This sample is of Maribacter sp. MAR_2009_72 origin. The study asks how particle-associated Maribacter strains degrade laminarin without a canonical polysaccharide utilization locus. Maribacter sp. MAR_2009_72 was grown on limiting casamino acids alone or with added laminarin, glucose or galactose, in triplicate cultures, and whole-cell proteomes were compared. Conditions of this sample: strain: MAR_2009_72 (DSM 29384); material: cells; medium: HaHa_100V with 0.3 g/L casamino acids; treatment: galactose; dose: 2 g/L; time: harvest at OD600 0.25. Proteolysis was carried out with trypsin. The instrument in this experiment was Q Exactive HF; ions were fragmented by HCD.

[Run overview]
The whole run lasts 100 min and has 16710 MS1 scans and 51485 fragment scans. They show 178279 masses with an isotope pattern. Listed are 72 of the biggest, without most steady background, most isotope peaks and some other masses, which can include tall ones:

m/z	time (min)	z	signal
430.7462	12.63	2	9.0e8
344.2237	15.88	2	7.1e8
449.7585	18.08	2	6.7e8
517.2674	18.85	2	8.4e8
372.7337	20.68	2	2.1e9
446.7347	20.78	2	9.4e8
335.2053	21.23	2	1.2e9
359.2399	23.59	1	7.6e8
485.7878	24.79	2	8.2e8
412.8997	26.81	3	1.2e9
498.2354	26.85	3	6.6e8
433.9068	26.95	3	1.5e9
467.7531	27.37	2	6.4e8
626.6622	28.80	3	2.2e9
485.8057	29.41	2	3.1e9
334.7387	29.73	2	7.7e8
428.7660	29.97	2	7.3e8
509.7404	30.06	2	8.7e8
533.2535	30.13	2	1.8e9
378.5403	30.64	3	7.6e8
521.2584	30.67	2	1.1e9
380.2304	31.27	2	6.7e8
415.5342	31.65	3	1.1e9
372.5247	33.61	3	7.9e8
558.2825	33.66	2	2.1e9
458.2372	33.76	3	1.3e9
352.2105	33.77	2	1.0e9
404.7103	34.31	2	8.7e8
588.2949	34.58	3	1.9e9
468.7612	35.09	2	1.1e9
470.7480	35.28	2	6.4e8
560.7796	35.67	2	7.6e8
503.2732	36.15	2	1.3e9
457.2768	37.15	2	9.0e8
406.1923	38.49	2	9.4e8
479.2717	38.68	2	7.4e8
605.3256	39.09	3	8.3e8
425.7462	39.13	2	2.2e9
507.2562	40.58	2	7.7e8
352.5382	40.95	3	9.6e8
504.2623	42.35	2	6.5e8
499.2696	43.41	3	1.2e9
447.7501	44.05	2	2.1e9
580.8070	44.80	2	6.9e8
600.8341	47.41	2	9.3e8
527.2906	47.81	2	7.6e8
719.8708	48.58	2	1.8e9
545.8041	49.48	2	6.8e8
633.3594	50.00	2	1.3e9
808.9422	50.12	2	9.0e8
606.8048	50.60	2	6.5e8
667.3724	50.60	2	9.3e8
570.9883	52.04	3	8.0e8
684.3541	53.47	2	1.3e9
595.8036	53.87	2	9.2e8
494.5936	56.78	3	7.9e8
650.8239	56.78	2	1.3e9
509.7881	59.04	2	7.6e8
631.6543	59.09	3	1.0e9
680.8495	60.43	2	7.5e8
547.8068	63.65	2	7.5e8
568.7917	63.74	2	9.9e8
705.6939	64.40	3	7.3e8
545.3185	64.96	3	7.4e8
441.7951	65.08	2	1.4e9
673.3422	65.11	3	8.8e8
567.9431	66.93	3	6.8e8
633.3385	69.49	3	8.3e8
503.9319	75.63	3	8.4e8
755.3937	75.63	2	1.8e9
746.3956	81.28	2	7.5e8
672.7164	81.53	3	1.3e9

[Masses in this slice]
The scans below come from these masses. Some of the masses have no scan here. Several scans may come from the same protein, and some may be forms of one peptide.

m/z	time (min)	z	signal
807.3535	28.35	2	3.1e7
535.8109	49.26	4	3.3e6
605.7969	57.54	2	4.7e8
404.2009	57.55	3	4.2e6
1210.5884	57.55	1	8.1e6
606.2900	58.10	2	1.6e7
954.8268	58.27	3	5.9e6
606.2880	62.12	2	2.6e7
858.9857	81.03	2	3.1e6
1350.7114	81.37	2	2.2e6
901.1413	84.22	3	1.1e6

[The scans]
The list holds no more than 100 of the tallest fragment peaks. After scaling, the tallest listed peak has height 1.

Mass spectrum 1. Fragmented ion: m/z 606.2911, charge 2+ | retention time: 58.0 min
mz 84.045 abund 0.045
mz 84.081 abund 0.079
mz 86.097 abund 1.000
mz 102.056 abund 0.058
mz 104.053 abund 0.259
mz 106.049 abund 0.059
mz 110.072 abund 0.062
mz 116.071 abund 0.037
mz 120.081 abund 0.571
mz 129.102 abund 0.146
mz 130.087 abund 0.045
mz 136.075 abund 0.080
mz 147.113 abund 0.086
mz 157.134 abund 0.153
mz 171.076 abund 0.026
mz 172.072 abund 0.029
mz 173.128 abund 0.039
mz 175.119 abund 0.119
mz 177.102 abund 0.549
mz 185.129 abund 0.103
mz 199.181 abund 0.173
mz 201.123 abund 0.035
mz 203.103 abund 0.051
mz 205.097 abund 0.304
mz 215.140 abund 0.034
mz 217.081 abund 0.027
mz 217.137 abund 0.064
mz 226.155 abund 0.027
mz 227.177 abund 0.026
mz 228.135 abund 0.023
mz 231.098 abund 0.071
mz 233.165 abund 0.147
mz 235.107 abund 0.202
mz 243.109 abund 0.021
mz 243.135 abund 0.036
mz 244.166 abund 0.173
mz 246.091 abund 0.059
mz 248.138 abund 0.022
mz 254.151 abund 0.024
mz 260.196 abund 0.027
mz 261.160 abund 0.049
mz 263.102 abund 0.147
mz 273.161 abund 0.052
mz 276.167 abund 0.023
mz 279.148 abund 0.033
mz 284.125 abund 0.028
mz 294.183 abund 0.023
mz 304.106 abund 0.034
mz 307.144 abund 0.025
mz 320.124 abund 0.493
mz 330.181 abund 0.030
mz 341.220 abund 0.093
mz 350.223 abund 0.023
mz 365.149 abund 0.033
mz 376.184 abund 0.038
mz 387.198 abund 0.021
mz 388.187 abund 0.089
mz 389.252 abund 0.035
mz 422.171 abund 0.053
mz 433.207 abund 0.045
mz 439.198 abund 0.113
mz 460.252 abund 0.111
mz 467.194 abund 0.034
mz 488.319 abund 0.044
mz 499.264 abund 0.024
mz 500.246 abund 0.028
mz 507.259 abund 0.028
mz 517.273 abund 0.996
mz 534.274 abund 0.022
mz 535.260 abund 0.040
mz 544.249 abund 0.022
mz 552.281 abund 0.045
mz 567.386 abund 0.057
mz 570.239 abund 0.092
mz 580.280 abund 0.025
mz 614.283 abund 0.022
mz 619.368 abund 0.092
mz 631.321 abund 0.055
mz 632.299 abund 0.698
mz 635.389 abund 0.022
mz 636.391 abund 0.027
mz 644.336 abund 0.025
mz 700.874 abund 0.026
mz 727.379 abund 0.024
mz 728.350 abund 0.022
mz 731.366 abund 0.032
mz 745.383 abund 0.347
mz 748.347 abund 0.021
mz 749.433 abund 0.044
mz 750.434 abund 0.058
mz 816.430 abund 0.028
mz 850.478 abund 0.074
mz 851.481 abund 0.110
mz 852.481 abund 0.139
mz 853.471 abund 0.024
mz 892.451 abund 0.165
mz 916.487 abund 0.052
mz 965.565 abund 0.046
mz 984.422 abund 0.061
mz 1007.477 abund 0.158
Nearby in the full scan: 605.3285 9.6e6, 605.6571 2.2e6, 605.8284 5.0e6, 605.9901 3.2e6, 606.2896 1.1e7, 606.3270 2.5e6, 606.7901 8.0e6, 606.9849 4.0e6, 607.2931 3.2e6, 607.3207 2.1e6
Likeliest peptide: GFDFLN[+0.9840]GPSTR
Confidence in the match: 0.99
Marked peaks: 86.097 = immonium L/I; 517.273 = y5; 632.299 = y6; 120.081 = immonium F; 177.102 = a2; 320.124 = b3; 745.383 = y7; 205.097 = b2; 235.107 = int(FD-CO); 892.451 = y8; 1007.477 = y9; 263.102 = int(FD); 233.165 = int(FL-CO); 175.119 = y1; 439.198 = a4; 460.252 = y4; 261.160 = int(FL); 433.207 = int(FLN[+0.9840]G); 552.281 = a5; 376.184 = int(DFL); 467.194 = b4; 500.246 = y5-NH3; 580.280 = b5; 727.379 = y7-H2O; 499.264 = y5-H2O; 276.167 = y2; 614.283 = y6-H2O

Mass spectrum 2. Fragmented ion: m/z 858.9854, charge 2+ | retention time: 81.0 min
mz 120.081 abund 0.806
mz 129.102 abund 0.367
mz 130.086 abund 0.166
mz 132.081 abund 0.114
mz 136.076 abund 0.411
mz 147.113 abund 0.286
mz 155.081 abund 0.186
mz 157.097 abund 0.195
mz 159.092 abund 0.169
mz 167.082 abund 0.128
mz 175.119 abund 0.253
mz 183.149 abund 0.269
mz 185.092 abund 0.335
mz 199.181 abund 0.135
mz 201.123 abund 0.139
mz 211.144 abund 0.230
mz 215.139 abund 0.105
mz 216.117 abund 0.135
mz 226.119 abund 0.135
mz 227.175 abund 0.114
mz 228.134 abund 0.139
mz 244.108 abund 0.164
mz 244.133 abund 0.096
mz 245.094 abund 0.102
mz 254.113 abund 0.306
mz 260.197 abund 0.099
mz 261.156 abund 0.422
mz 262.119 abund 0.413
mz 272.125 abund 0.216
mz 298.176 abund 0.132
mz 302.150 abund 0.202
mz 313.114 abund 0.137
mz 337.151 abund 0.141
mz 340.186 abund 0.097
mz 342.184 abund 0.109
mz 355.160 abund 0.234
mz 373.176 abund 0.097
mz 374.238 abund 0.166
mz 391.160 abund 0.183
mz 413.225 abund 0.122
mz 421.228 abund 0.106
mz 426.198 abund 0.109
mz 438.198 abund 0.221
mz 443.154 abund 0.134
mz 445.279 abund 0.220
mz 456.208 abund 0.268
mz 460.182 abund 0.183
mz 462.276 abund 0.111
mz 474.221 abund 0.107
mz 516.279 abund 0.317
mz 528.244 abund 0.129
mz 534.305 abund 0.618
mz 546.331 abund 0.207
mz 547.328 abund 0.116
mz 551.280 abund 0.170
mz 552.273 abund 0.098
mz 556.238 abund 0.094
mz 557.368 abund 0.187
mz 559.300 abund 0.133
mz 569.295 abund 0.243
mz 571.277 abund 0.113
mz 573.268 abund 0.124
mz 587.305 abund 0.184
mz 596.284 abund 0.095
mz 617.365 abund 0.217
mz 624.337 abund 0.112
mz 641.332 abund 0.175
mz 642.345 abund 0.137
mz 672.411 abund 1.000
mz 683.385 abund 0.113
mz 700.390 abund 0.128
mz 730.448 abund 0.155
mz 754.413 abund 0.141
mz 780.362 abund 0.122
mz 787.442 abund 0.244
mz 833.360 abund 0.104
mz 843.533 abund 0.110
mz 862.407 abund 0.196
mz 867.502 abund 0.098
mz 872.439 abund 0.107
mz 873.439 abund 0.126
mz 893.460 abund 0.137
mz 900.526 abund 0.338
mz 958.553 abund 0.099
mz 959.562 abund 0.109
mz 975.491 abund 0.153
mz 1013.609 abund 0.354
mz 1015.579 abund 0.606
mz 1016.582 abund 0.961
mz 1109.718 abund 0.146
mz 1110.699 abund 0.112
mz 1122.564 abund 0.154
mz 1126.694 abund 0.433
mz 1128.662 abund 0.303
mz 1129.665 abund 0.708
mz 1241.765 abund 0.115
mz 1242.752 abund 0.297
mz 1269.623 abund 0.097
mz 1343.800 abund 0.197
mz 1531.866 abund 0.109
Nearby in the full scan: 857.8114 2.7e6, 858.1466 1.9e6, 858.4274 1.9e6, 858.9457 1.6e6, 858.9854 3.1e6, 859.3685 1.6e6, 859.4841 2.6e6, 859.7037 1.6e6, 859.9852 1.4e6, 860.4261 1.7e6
Likeliest peptide: FNESIILLDPLMALK
Confidence in the match: 0.99
Marked peaks: 672.411 = y6; 120.081 = immonium F; 1126.694 = y10; 262.119 = b2; 129.102 = y1-H2O; 1013.609 = y9; 900.526 = y8; 147.113 = y1; 787.442 = y7; 460.182 = b4-H2O; 391.160 = b3; 130.086 = y1-NH3; 244.108 = b2-H2O; 573.268 = b5-H2O; 413.225 = int(PLMA); 462.276 = y4; 342.184 = int(PLM); 245.094 = b2-NH3; 260.197 = y2

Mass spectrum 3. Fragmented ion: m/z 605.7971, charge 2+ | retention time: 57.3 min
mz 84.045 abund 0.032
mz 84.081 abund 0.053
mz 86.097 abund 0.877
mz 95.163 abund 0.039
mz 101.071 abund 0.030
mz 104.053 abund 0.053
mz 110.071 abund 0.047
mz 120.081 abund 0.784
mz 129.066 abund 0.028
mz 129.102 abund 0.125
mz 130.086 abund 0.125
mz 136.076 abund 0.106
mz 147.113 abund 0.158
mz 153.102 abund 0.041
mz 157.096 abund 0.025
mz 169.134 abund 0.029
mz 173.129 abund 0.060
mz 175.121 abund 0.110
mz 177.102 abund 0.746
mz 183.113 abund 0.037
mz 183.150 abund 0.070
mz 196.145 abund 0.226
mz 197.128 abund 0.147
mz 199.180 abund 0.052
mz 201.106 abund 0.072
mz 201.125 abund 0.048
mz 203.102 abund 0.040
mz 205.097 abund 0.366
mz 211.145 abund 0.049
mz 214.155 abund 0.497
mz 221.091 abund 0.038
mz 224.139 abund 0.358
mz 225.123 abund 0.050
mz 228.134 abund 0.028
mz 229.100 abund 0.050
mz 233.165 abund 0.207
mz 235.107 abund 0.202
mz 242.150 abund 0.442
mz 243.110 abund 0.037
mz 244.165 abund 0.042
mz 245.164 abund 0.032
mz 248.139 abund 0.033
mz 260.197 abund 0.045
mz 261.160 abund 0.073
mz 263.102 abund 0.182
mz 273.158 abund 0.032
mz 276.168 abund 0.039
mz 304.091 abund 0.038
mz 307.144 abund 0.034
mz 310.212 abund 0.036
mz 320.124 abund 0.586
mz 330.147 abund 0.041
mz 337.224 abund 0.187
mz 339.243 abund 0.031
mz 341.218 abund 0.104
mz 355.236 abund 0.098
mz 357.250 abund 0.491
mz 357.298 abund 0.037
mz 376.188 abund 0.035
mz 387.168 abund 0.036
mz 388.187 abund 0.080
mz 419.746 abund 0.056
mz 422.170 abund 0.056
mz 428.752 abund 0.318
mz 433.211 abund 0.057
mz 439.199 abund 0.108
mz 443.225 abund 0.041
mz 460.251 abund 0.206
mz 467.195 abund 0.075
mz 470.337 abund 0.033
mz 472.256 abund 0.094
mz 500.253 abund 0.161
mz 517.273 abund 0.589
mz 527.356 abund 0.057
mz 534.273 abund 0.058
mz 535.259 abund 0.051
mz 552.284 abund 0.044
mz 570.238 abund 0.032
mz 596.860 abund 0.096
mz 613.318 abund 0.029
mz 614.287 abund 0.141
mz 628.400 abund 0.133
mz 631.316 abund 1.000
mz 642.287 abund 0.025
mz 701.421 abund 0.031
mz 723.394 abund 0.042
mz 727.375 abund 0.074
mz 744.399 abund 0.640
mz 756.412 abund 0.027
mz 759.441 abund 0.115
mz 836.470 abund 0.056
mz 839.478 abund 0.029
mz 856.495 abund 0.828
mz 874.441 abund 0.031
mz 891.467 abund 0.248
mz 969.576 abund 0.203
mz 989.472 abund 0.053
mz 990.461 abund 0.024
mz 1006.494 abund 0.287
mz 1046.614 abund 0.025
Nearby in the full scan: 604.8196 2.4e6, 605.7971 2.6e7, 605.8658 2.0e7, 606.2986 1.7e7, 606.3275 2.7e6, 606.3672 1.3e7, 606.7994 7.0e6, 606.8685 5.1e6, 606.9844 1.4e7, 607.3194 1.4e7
Relative to scan 1, the neutral mass is about 0.99 Da lighter. The peaks in common include scan 1's b2, b3, b4, y1, y2, y4 and y5. Moved by the same mass: scan 1's y6 to 631.316, y7 to 744.399, y8 to 891.467, y9 to 1006.494.
Likeliest peptide: GFDFLNGPSTR
Confidence in the match: 0.99
Marked peaks: 631.316 = y6; 86.097 = immonium L/I; 120.081 = immonium F; 177.102 = a2; 744.399 = y7; 517.273 = y5; 320.124 = b3; 205.097 = b2; 1006.494 = y9; 891.467 = y8; 233.165 = int(FL-CO); 460.251 = y4; 235.107 = int(FD-CO); 263.102 = int(FD); 614.287 = y6-NH3; 175.121 = y1; 439.199 = a4; 467.195 = b4; 727.375 = y7-NH3; 261.160 = int(FL); 989.472 = y9-NH3; 443.225 = y4-NH3; 276.168 = y2; 376.188 = int(DFL); 874.441 = y8-NH3; 228.134 = int(LN)

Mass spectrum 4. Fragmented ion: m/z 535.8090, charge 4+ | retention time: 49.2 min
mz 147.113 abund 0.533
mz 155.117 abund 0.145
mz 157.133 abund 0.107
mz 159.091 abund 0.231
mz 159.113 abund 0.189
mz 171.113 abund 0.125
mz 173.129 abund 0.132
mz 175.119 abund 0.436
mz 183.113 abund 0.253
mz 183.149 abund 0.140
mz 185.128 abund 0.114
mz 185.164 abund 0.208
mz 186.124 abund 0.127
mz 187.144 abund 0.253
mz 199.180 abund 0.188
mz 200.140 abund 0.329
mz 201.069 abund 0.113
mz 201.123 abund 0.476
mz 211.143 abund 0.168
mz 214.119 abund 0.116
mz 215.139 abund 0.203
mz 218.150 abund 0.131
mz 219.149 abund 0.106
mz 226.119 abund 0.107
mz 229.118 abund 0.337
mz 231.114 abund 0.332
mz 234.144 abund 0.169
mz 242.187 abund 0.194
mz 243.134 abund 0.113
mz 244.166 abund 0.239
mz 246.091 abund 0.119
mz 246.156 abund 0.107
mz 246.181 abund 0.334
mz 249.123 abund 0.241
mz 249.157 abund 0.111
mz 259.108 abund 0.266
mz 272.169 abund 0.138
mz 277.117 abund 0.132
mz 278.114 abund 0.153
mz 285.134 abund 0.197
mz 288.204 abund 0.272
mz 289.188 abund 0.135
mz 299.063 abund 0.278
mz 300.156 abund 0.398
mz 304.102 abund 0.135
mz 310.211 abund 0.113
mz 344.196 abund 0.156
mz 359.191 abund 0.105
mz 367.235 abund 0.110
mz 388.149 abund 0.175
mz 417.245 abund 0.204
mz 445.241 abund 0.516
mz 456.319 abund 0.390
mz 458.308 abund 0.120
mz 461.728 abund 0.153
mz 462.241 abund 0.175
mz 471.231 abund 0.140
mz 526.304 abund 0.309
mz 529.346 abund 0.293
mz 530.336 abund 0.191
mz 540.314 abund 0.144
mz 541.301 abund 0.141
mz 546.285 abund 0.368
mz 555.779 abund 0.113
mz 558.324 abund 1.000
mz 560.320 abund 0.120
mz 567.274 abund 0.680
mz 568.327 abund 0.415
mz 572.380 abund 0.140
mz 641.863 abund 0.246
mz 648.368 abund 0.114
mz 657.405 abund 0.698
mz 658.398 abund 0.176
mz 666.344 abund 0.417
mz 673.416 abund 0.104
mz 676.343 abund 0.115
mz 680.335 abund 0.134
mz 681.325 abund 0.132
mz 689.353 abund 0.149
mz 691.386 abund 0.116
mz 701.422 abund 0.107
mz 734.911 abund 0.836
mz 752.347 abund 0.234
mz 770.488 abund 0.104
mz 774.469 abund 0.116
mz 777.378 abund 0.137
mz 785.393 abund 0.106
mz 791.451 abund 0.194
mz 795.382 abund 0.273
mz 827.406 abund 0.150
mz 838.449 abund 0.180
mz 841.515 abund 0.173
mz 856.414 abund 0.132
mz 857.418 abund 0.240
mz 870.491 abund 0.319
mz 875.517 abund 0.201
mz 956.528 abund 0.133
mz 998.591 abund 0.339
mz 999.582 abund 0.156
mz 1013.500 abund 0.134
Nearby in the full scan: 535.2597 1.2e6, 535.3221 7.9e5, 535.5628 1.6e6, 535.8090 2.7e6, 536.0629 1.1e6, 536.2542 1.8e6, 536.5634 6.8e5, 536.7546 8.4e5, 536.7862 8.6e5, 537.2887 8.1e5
Likeliest peptide: unassigned
Seems to contain ions of: LDAIQAAVLR, 2+, precursor 535.32. Ions: 175.119 = y1; 229.118 = b2; 288.204 = y2; 300.156 = b3; 458.308 = y4; 529.346 = y5; 541.301 = b5; 657.405 = y6; 770.488 = y7

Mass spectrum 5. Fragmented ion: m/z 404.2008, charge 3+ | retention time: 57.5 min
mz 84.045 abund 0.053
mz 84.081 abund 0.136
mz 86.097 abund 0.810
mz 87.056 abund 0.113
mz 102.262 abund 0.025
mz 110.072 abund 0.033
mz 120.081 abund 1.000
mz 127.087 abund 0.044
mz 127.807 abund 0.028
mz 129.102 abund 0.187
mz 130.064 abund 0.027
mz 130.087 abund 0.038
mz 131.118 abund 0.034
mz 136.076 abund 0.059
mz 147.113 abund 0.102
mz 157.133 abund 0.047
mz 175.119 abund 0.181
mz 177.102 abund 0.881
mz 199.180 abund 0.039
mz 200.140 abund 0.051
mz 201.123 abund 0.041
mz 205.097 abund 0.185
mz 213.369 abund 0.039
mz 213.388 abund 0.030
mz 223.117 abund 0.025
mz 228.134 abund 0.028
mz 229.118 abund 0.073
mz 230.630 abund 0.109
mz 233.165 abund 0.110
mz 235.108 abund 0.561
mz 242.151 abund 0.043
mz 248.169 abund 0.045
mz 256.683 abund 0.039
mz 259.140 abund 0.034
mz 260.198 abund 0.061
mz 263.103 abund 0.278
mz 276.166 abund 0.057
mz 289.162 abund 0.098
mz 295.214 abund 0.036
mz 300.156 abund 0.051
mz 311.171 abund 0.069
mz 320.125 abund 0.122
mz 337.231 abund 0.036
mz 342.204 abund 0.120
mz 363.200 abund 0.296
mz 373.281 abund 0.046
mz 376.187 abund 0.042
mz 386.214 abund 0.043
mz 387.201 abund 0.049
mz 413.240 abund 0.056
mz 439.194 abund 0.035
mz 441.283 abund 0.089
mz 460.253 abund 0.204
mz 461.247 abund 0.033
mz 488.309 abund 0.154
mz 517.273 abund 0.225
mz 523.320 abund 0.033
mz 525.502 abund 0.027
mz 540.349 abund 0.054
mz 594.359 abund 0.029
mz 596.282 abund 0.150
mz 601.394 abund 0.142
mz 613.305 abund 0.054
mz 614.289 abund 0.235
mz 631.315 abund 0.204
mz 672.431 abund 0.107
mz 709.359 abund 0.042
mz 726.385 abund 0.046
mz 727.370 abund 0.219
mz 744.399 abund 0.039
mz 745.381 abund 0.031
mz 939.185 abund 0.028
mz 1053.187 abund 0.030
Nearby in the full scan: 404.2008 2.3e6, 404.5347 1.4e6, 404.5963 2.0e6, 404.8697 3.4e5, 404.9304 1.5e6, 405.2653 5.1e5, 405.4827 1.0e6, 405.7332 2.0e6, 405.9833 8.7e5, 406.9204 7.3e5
The same neutral mass as scan 3, in a different charge state and at about the same time. Recurring here: that scan's b2, b3, y1, y2, y4, y5, y6 and y7.
Likeliest peptide: GFDFLNGPSTR
Confidence in the match: 0.99
Marked peaks: 120.081 = immonium F; 177.102 = a2; 86.097 = immonium L/I; 235.108 = int(FD-CO); 363.200 = y3; 263.103 = int(FD); 614.289 = y6-NH3; 517.273 = y5; 727.370 = y7-NH3; 460.253 = y4; 631.315 = y6; 205.097 = b2; 175.119 = y1; 320.125 = b3; 87.056 = immonium N; 230.630 = y4 2+; 276.166 = y2; 613.305 = y6-H2O; 200.140 = int(LN-CO); 726.385 = y7-H2O; 376.187 = int(DFL); 744.399 = y7; 259.140 = y5 2+; 228.134 = int(LN)

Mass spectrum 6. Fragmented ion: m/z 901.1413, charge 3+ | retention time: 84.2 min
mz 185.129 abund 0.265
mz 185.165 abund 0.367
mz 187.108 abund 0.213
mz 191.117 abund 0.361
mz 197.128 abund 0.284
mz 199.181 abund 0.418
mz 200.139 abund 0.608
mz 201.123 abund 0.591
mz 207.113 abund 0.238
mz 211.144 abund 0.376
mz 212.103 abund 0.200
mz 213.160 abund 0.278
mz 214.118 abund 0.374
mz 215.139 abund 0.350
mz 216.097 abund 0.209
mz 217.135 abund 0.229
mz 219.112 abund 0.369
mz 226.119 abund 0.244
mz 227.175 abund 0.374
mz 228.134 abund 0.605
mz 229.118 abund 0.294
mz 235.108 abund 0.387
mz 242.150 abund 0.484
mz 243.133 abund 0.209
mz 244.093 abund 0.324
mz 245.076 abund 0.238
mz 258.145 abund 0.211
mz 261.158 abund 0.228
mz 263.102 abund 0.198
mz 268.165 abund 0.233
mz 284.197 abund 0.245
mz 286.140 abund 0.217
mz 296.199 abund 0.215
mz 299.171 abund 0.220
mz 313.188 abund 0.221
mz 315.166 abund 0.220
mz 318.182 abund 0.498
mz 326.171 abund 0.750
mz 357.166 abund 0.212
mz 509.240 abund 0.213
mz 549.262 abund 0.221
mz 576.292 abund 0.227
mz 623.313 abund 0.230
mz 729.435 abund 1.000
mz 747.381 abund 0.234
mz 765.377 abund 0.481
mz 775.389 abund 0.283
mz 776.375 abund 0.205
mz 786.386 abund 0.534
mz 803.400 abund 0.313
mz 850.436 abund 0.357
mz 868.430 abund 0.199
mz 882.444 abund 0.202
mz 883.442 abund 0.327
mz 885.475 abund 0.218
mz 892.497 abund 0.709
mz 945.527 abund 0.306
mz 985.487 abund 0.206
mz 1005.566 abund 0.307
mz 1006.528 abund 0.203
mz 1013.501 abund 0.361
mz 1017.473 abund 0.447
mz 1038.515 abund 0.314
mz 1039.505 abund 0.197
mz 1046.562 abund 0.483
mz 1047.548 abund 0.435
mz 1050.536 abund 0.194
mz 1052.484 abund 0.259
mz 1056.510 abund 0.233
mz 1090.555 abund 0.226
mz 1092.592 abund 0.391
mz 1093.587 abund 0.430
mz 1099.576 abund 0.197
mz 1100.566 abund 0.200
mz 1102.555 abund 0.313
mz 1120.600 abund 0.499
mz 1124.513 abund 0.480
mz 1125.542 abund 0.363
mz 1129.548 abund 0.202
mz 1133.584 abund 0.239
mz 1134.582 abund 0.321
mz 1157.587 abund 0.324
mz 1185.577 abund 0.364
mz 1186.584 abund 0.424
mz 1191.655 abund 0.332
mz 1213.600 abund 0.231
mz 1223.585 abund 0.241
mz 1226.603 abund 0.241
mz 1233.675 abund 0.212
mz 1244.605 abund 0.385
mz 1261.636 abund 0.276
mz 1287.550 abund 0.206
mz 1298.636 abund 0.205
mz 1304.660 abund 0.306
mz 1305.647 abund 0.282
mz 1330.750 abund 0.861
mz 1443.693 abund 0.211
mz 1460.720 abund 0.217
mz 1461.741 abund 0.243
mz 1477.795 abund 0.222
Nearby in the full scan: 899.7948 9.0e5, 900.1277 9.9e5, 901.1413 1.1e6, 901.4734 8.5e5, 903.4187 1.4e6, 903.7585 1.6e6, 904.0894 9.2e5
Likeliest peptide: AFVVTGQYEEVFPLDIYPMQLLK at M+1
Confidence in the match: 0.90
Marked peaks: 729.435 = y6; 1330.750 = y11; 892.497 = y7; 1120.600 = y9; 318.182 = b3; 1124.513 = b10; 219.112 = b2; 191.117 = a2; 1005.566 = y8; 1223.585 = b11; 1133.584 = y19-H2O 2+; 1477.795 = y12; 1233.675 = y10

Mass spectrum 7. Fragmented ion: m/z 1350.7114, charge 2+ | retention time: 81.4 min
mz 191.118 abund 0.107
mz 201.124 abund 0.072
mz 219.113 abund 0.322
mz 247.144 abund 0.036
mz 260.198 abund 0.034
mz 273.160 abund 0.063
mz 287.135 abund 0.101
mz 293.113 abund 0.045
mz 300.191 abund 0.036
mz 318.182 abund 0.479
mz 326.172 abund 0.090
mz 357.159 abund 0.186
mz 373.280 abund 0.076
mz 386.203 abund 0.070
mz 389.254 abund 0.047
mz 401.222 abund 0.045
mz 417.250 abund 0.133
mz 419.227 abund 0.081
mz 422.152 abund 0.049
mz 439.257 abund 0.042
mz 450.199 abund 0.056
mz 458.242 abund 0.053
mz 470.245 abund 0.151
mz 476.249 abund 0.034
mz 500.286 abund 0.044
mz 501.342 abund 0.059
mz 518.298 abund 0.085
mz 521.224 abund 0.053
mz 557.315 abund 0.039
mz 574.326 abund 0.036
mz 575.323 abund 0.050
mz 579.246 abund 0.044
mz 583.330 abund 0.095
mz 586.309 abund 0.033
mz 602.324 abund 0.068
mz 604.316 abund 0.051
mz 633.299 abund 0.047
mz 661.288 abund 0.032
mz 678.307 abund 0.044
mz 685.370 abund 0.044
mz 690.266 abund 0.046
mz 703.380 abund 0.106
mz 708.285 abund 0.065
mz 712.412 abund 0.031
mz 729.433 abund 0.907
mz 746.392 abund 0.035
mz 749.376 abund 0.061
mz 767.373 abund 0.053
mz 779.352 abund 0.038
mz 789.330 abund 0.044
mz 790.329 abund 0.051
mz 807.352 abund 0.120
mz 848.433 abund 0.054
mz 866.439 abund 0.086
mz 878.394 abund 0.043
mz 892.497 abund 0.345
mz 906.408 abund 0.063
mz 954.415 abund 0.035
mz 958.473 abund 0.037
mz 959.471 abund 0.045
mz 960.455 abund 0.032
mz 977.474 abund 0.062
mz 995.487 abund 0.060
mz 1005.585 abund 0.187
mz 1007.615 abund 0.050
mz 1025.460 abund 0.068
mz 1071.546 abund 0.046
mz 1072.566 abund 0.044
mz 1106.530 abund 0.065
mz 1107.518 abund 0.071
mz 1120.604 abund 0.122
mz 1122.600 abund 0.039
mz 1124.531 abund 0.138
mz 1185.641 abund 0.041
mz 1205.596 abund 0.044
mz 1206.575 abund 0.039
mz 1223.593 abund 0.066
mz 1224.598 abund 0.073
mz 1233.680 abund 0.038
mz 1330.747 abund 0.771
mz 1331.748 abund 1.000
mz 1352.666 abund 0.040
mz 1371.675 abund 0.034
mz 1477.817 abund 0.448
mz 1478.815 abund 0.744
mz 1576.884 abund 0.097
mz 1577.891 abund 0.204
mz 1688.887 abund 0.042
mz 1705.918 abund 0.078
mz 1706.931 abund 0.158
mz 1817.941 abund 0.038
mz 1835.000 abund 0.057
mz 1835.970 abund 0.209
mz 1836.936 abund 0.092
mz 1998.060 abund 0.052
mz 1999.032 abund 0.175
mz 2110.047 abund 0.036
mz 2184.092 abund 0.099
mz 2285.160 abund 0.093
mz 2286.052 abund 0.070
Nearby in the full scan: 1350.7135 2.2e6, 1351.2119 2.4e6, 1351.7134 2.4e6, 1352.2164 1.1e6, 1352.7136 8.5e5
Likeliest peptide: AFVVTGQYEEVFPLDIYPMQLLK
Confidence in the match: 0.90
Marked peaks: 1331.748 = y11 iso1; 729.433 = y6; 1330.747 = y11; 1478.815 = y12 iso1; 318.182 = b3; 1477.817 = y12; 892.497 = y7; 219.113 = b2; 1005.585 = y8; 357.159 = int(PMQ); 1706.931 = y14 iso1; 470.245 = int(PMQL); 1124.531 = b10; 417.250 = b4; 1120.604 = y9; 191.118 = a2; 703.380 = b7; 287.135 = int(TGQ); 1576.884 = y13; 583.330 = int(PMQLL); 326.172 = int(PLD); 866.439 = b8; 518.298 = b5; 1705.918 = y14; 373.280 = y3; 1224.598 = b11 iso1; 201.124 = int(VT); 386.203 = int(VTGQ); 602.324 = int(PLDIY); 1223.593 = b11; 1106.530 = b10-H2O; 977.474 = b9-H2O; 995.487 = b9; 501.342 = y4; 450.199 = int(TGQY); 848.433 = b8-H2O; 521.224 = int(YEEV); 575.323 = b6; 389.254 = a4; 293.113 = int(YE); 1205.596 = b11-H2O; 500.286 = b5-H2O; 685.370 = b7-H2O; 1688.887 = y14-NH3; 439.257 = int(PLDI); 1352.666 = b12-H2O; 1206.575 = b11-NH3; 557.315 = b6-H2O; 1233.680 = y10; 1817.941 = y15-NH3; 300.191 = int(VVT); 247.144 = int(FV); 260.198 = y2; 712.412 = y6-NH3

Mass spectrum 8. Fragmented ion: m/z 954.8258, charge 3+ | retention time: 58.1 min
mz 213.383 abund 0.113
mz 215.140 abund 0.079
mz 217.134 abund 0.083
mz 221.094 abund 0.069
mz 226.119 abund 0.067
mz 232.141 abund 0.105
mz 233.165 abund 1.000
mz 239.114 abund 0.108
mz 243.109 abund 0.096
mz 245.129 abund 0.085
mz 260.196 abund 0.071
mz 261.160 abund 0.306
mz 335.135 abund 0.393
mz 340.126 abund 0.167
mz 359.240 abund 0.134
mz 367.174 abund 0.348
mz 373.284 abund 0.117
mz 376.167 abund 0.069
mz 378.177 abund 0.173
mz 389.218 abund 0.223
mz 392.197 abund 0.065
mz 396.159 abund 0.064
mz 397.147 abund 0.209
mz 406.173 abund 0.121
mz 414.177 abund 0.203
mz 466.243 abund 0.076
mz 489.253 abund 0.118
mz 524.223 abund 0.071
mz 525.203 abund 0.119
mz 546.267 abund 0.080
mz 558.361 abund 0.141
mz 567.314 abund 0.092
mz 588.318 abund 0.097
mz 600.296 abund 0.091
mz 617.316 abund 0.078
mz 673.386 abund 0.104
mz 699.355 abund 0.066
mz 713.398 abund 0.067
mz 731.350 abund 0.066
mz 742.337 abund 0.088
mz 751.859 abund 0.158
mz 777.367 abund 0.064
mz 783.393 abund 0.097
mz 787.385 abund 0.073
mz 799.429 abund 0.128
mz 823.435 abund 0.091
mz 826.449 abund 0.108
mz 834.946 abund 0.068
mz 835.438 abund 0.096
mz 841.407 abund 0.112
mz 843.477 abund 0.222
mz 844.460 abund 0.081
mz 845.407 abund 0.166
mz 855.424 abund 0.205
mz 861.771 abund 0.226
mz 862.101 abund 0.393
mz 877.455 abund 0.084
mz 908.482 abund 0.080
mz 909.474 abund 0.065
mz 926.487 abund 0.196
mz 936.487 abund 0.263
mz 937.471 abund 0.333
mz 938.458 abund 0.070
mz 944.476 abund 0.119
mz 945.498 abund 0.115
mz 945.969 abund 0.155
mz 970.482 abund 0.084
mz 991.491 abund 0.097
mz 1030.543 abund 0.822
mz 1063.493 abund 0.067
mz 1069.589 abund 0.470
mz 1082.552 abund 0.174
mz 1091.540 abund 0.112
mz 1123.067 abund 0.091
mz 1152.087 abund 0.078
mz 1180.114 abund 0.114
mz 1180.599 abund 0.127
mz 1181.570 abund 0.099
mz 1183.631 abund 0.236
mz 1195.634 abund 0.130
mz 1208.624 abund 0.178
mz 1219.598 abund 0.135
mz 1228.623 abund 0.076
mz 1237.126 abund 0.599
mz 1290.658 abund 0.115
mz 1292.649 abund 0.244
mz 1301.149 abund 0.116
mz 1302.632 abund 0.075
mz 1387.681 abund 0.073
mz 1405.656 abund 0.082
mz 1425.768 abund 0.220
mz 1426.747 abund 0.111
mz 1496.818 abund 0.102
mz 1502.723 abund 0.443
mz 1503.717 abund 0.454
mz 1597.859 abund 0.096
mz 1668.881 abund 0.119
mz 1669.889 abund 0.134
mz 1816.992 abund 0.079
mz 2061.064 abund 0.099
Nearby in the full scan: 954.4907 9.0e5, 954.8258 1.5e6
Likeliest peptide: FIQGGGGGQPFFATAGGKNPEGIDNALLK at M+1
Confidence in the match: 0.99
Marked peaks: 233.165 = a2; 1030.543 = y20 2+; 1237.126 = y26 2+; 1069.589 = y10; 261.160 = b2; 1292.649 = b27-H2O 2+; 1183.631 = y11; 389.218 = b3; 1425.768 = y14; 1208.624 = y25 2+; 558.361 = y5; 1669.889 = y17 iso1; 799.429 = y16 2+; 1668.881 = y17; 373.284 = y3; 1301.149 = y27 2+; 1180.114 = y24 2+; 826.449 = y17-NH3 2+; 673.386 = y6; 1496.818 = y15; 1597.859 = y16; 243.109 = int(QGG); 1123.067 = y22 2+; 908.482 = y18 2+; 617.316 = b7; 1228.623 = y26-NH3 2+; 260.196 = y2; 834.946 = y17 2+; 713.398 = y14 2+; 392.197 = int(PFF)

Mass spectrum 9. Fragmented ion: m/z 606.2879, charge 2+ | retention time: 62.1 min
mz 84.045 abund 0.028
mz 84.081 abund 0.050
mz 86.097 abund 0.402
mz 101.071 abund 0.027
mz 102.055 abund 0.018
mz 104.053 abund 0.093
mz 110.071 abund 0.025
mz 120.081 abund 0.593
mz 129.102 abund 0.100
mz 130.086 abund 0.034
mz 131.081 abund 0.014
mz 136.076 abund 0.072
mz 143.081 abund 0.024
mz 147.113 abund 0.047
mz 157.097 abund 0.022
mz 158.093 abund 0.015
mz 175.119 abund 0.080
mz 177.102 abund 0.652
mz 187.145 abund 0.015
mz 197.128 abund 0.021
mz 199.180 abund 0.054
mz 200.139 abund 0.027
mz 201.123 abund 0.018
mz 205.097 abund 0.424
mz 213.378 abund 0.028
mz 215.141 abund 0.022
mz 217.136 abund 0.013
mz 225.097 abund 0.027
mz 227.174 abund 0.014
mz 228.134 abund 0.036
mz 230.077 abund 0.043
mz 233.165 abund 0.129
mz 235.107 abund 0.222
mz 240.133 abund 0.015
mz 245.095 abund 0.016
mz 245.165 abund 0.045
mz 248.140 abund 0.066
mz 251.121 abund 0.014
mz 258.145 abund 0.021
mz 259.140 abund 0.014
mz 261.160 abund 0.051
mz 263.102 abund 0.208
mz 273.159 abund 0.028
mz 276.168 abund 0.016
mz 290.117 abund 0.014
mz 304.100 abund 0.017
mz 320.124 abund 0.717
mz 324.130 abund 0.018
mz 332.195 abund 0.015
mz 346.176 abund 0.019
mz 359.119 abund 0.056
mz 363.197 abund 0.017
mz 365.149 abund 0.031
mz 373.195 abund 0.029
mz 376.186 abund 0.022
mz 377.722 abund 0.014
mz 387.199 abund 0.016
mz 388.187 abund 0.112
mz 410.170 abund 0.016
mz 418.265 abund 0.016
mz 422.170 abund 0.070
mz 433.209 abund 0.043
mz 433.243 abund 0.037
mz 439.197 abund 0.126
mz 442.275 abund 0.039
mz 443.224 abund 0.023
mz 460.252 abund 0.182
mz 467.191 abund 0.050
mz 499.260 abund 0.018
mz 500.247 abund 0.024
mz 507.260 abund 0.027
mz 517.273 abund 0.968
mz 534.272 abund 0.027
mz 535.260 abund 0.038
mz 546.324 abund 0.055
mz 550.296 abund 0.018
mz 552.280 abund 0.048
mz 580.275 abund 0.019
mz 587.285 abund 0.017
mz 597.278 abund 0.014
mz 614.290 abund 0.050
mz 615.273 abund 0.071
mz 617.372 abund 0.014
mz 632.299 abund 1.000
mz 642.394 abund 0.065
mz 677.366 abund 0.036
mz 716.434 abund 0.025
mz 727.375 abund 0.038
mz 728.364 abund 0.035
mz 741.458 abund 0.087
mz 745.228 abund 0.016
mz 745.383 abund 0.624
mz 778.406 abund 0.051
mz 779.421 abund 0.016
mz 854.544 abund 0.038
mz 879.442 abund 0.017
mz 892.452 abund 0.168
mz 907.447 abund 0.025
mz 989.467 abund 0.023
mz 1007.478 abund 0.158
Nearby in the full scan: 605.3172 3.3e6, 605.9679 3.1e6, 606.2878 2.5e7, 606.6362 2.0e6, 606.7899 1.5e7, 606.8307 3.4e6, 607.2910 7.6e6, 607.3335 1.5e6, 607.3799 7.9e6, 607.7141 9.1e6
The same precursor as scan 1, but 4 min later. Shared peaks include scan 1's y1, y2, y4, y5, y6, y7, y8 and y9.
Likeliest peptide: GFDFLN[+0.9840]GPSTR
Confidence in the match: 0.99
Marked peaks: 632.299 = y6; 517.273 = y5; 320.124 = b3; 177.102 = a2; 745.383 = y7; 120.081 = immonium F; 205.097 = b2; 86.097 = immonium L/I; 235.107 = int(FD-CO); 263.102 = int(FD); 460.252 = y4; 892.452 = y8; 1007.478 = y9; 233.165 = int(FL-CO); 439.197 = a4; 175.119 = y1; 615.273 = y6-NH3; 261.160 = int(FL); 467.191 = b4; 614.290 = y6-H2O; 552.280 = a5; 433.209 = int(FLN[+0.9840]G); 727.375 = y7-H2O; 373.195 = y7 2+; 500.247 = y5-NH3; 443.224 = y4-NH3; 989.467 = y9-H2O; 376.186 = int(DFL); 580.275 = b5; 346.176 = y3-NH3; 499.260 = y5-H2O; 363.197 = y3; 410.170 = int(FDF); 276.168 = y2; 158.093 = y1-NH3; 597.278 = precursor-H2O 2+; 259.140 = y5 2+

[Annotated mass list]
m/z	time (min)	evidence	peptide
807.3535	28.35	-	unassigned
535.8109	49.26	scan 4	unassigned
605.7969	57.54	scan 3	GFDFLNGPSTR
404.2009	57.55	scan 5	GFDFLNGPSTR
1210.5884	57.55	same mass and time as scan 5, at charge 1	GFDFLNGPSTR
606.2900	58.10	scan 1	GFDFLN[+0.9840]GPSTR
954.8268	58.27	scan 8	FIQGGGGGQPFFATAGGKNPEGIDNALLK at M+1
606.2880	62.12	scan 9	GFDFLN[+0.9840]GPSTR
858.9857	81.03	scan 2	FNESIILLDPLMALK
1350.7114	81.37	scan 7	AFVVTGQYEEVFPLDIYPMQLLK
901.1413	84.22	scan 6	AFVVTGQYEEVFPLDIYPMQLLK at M+1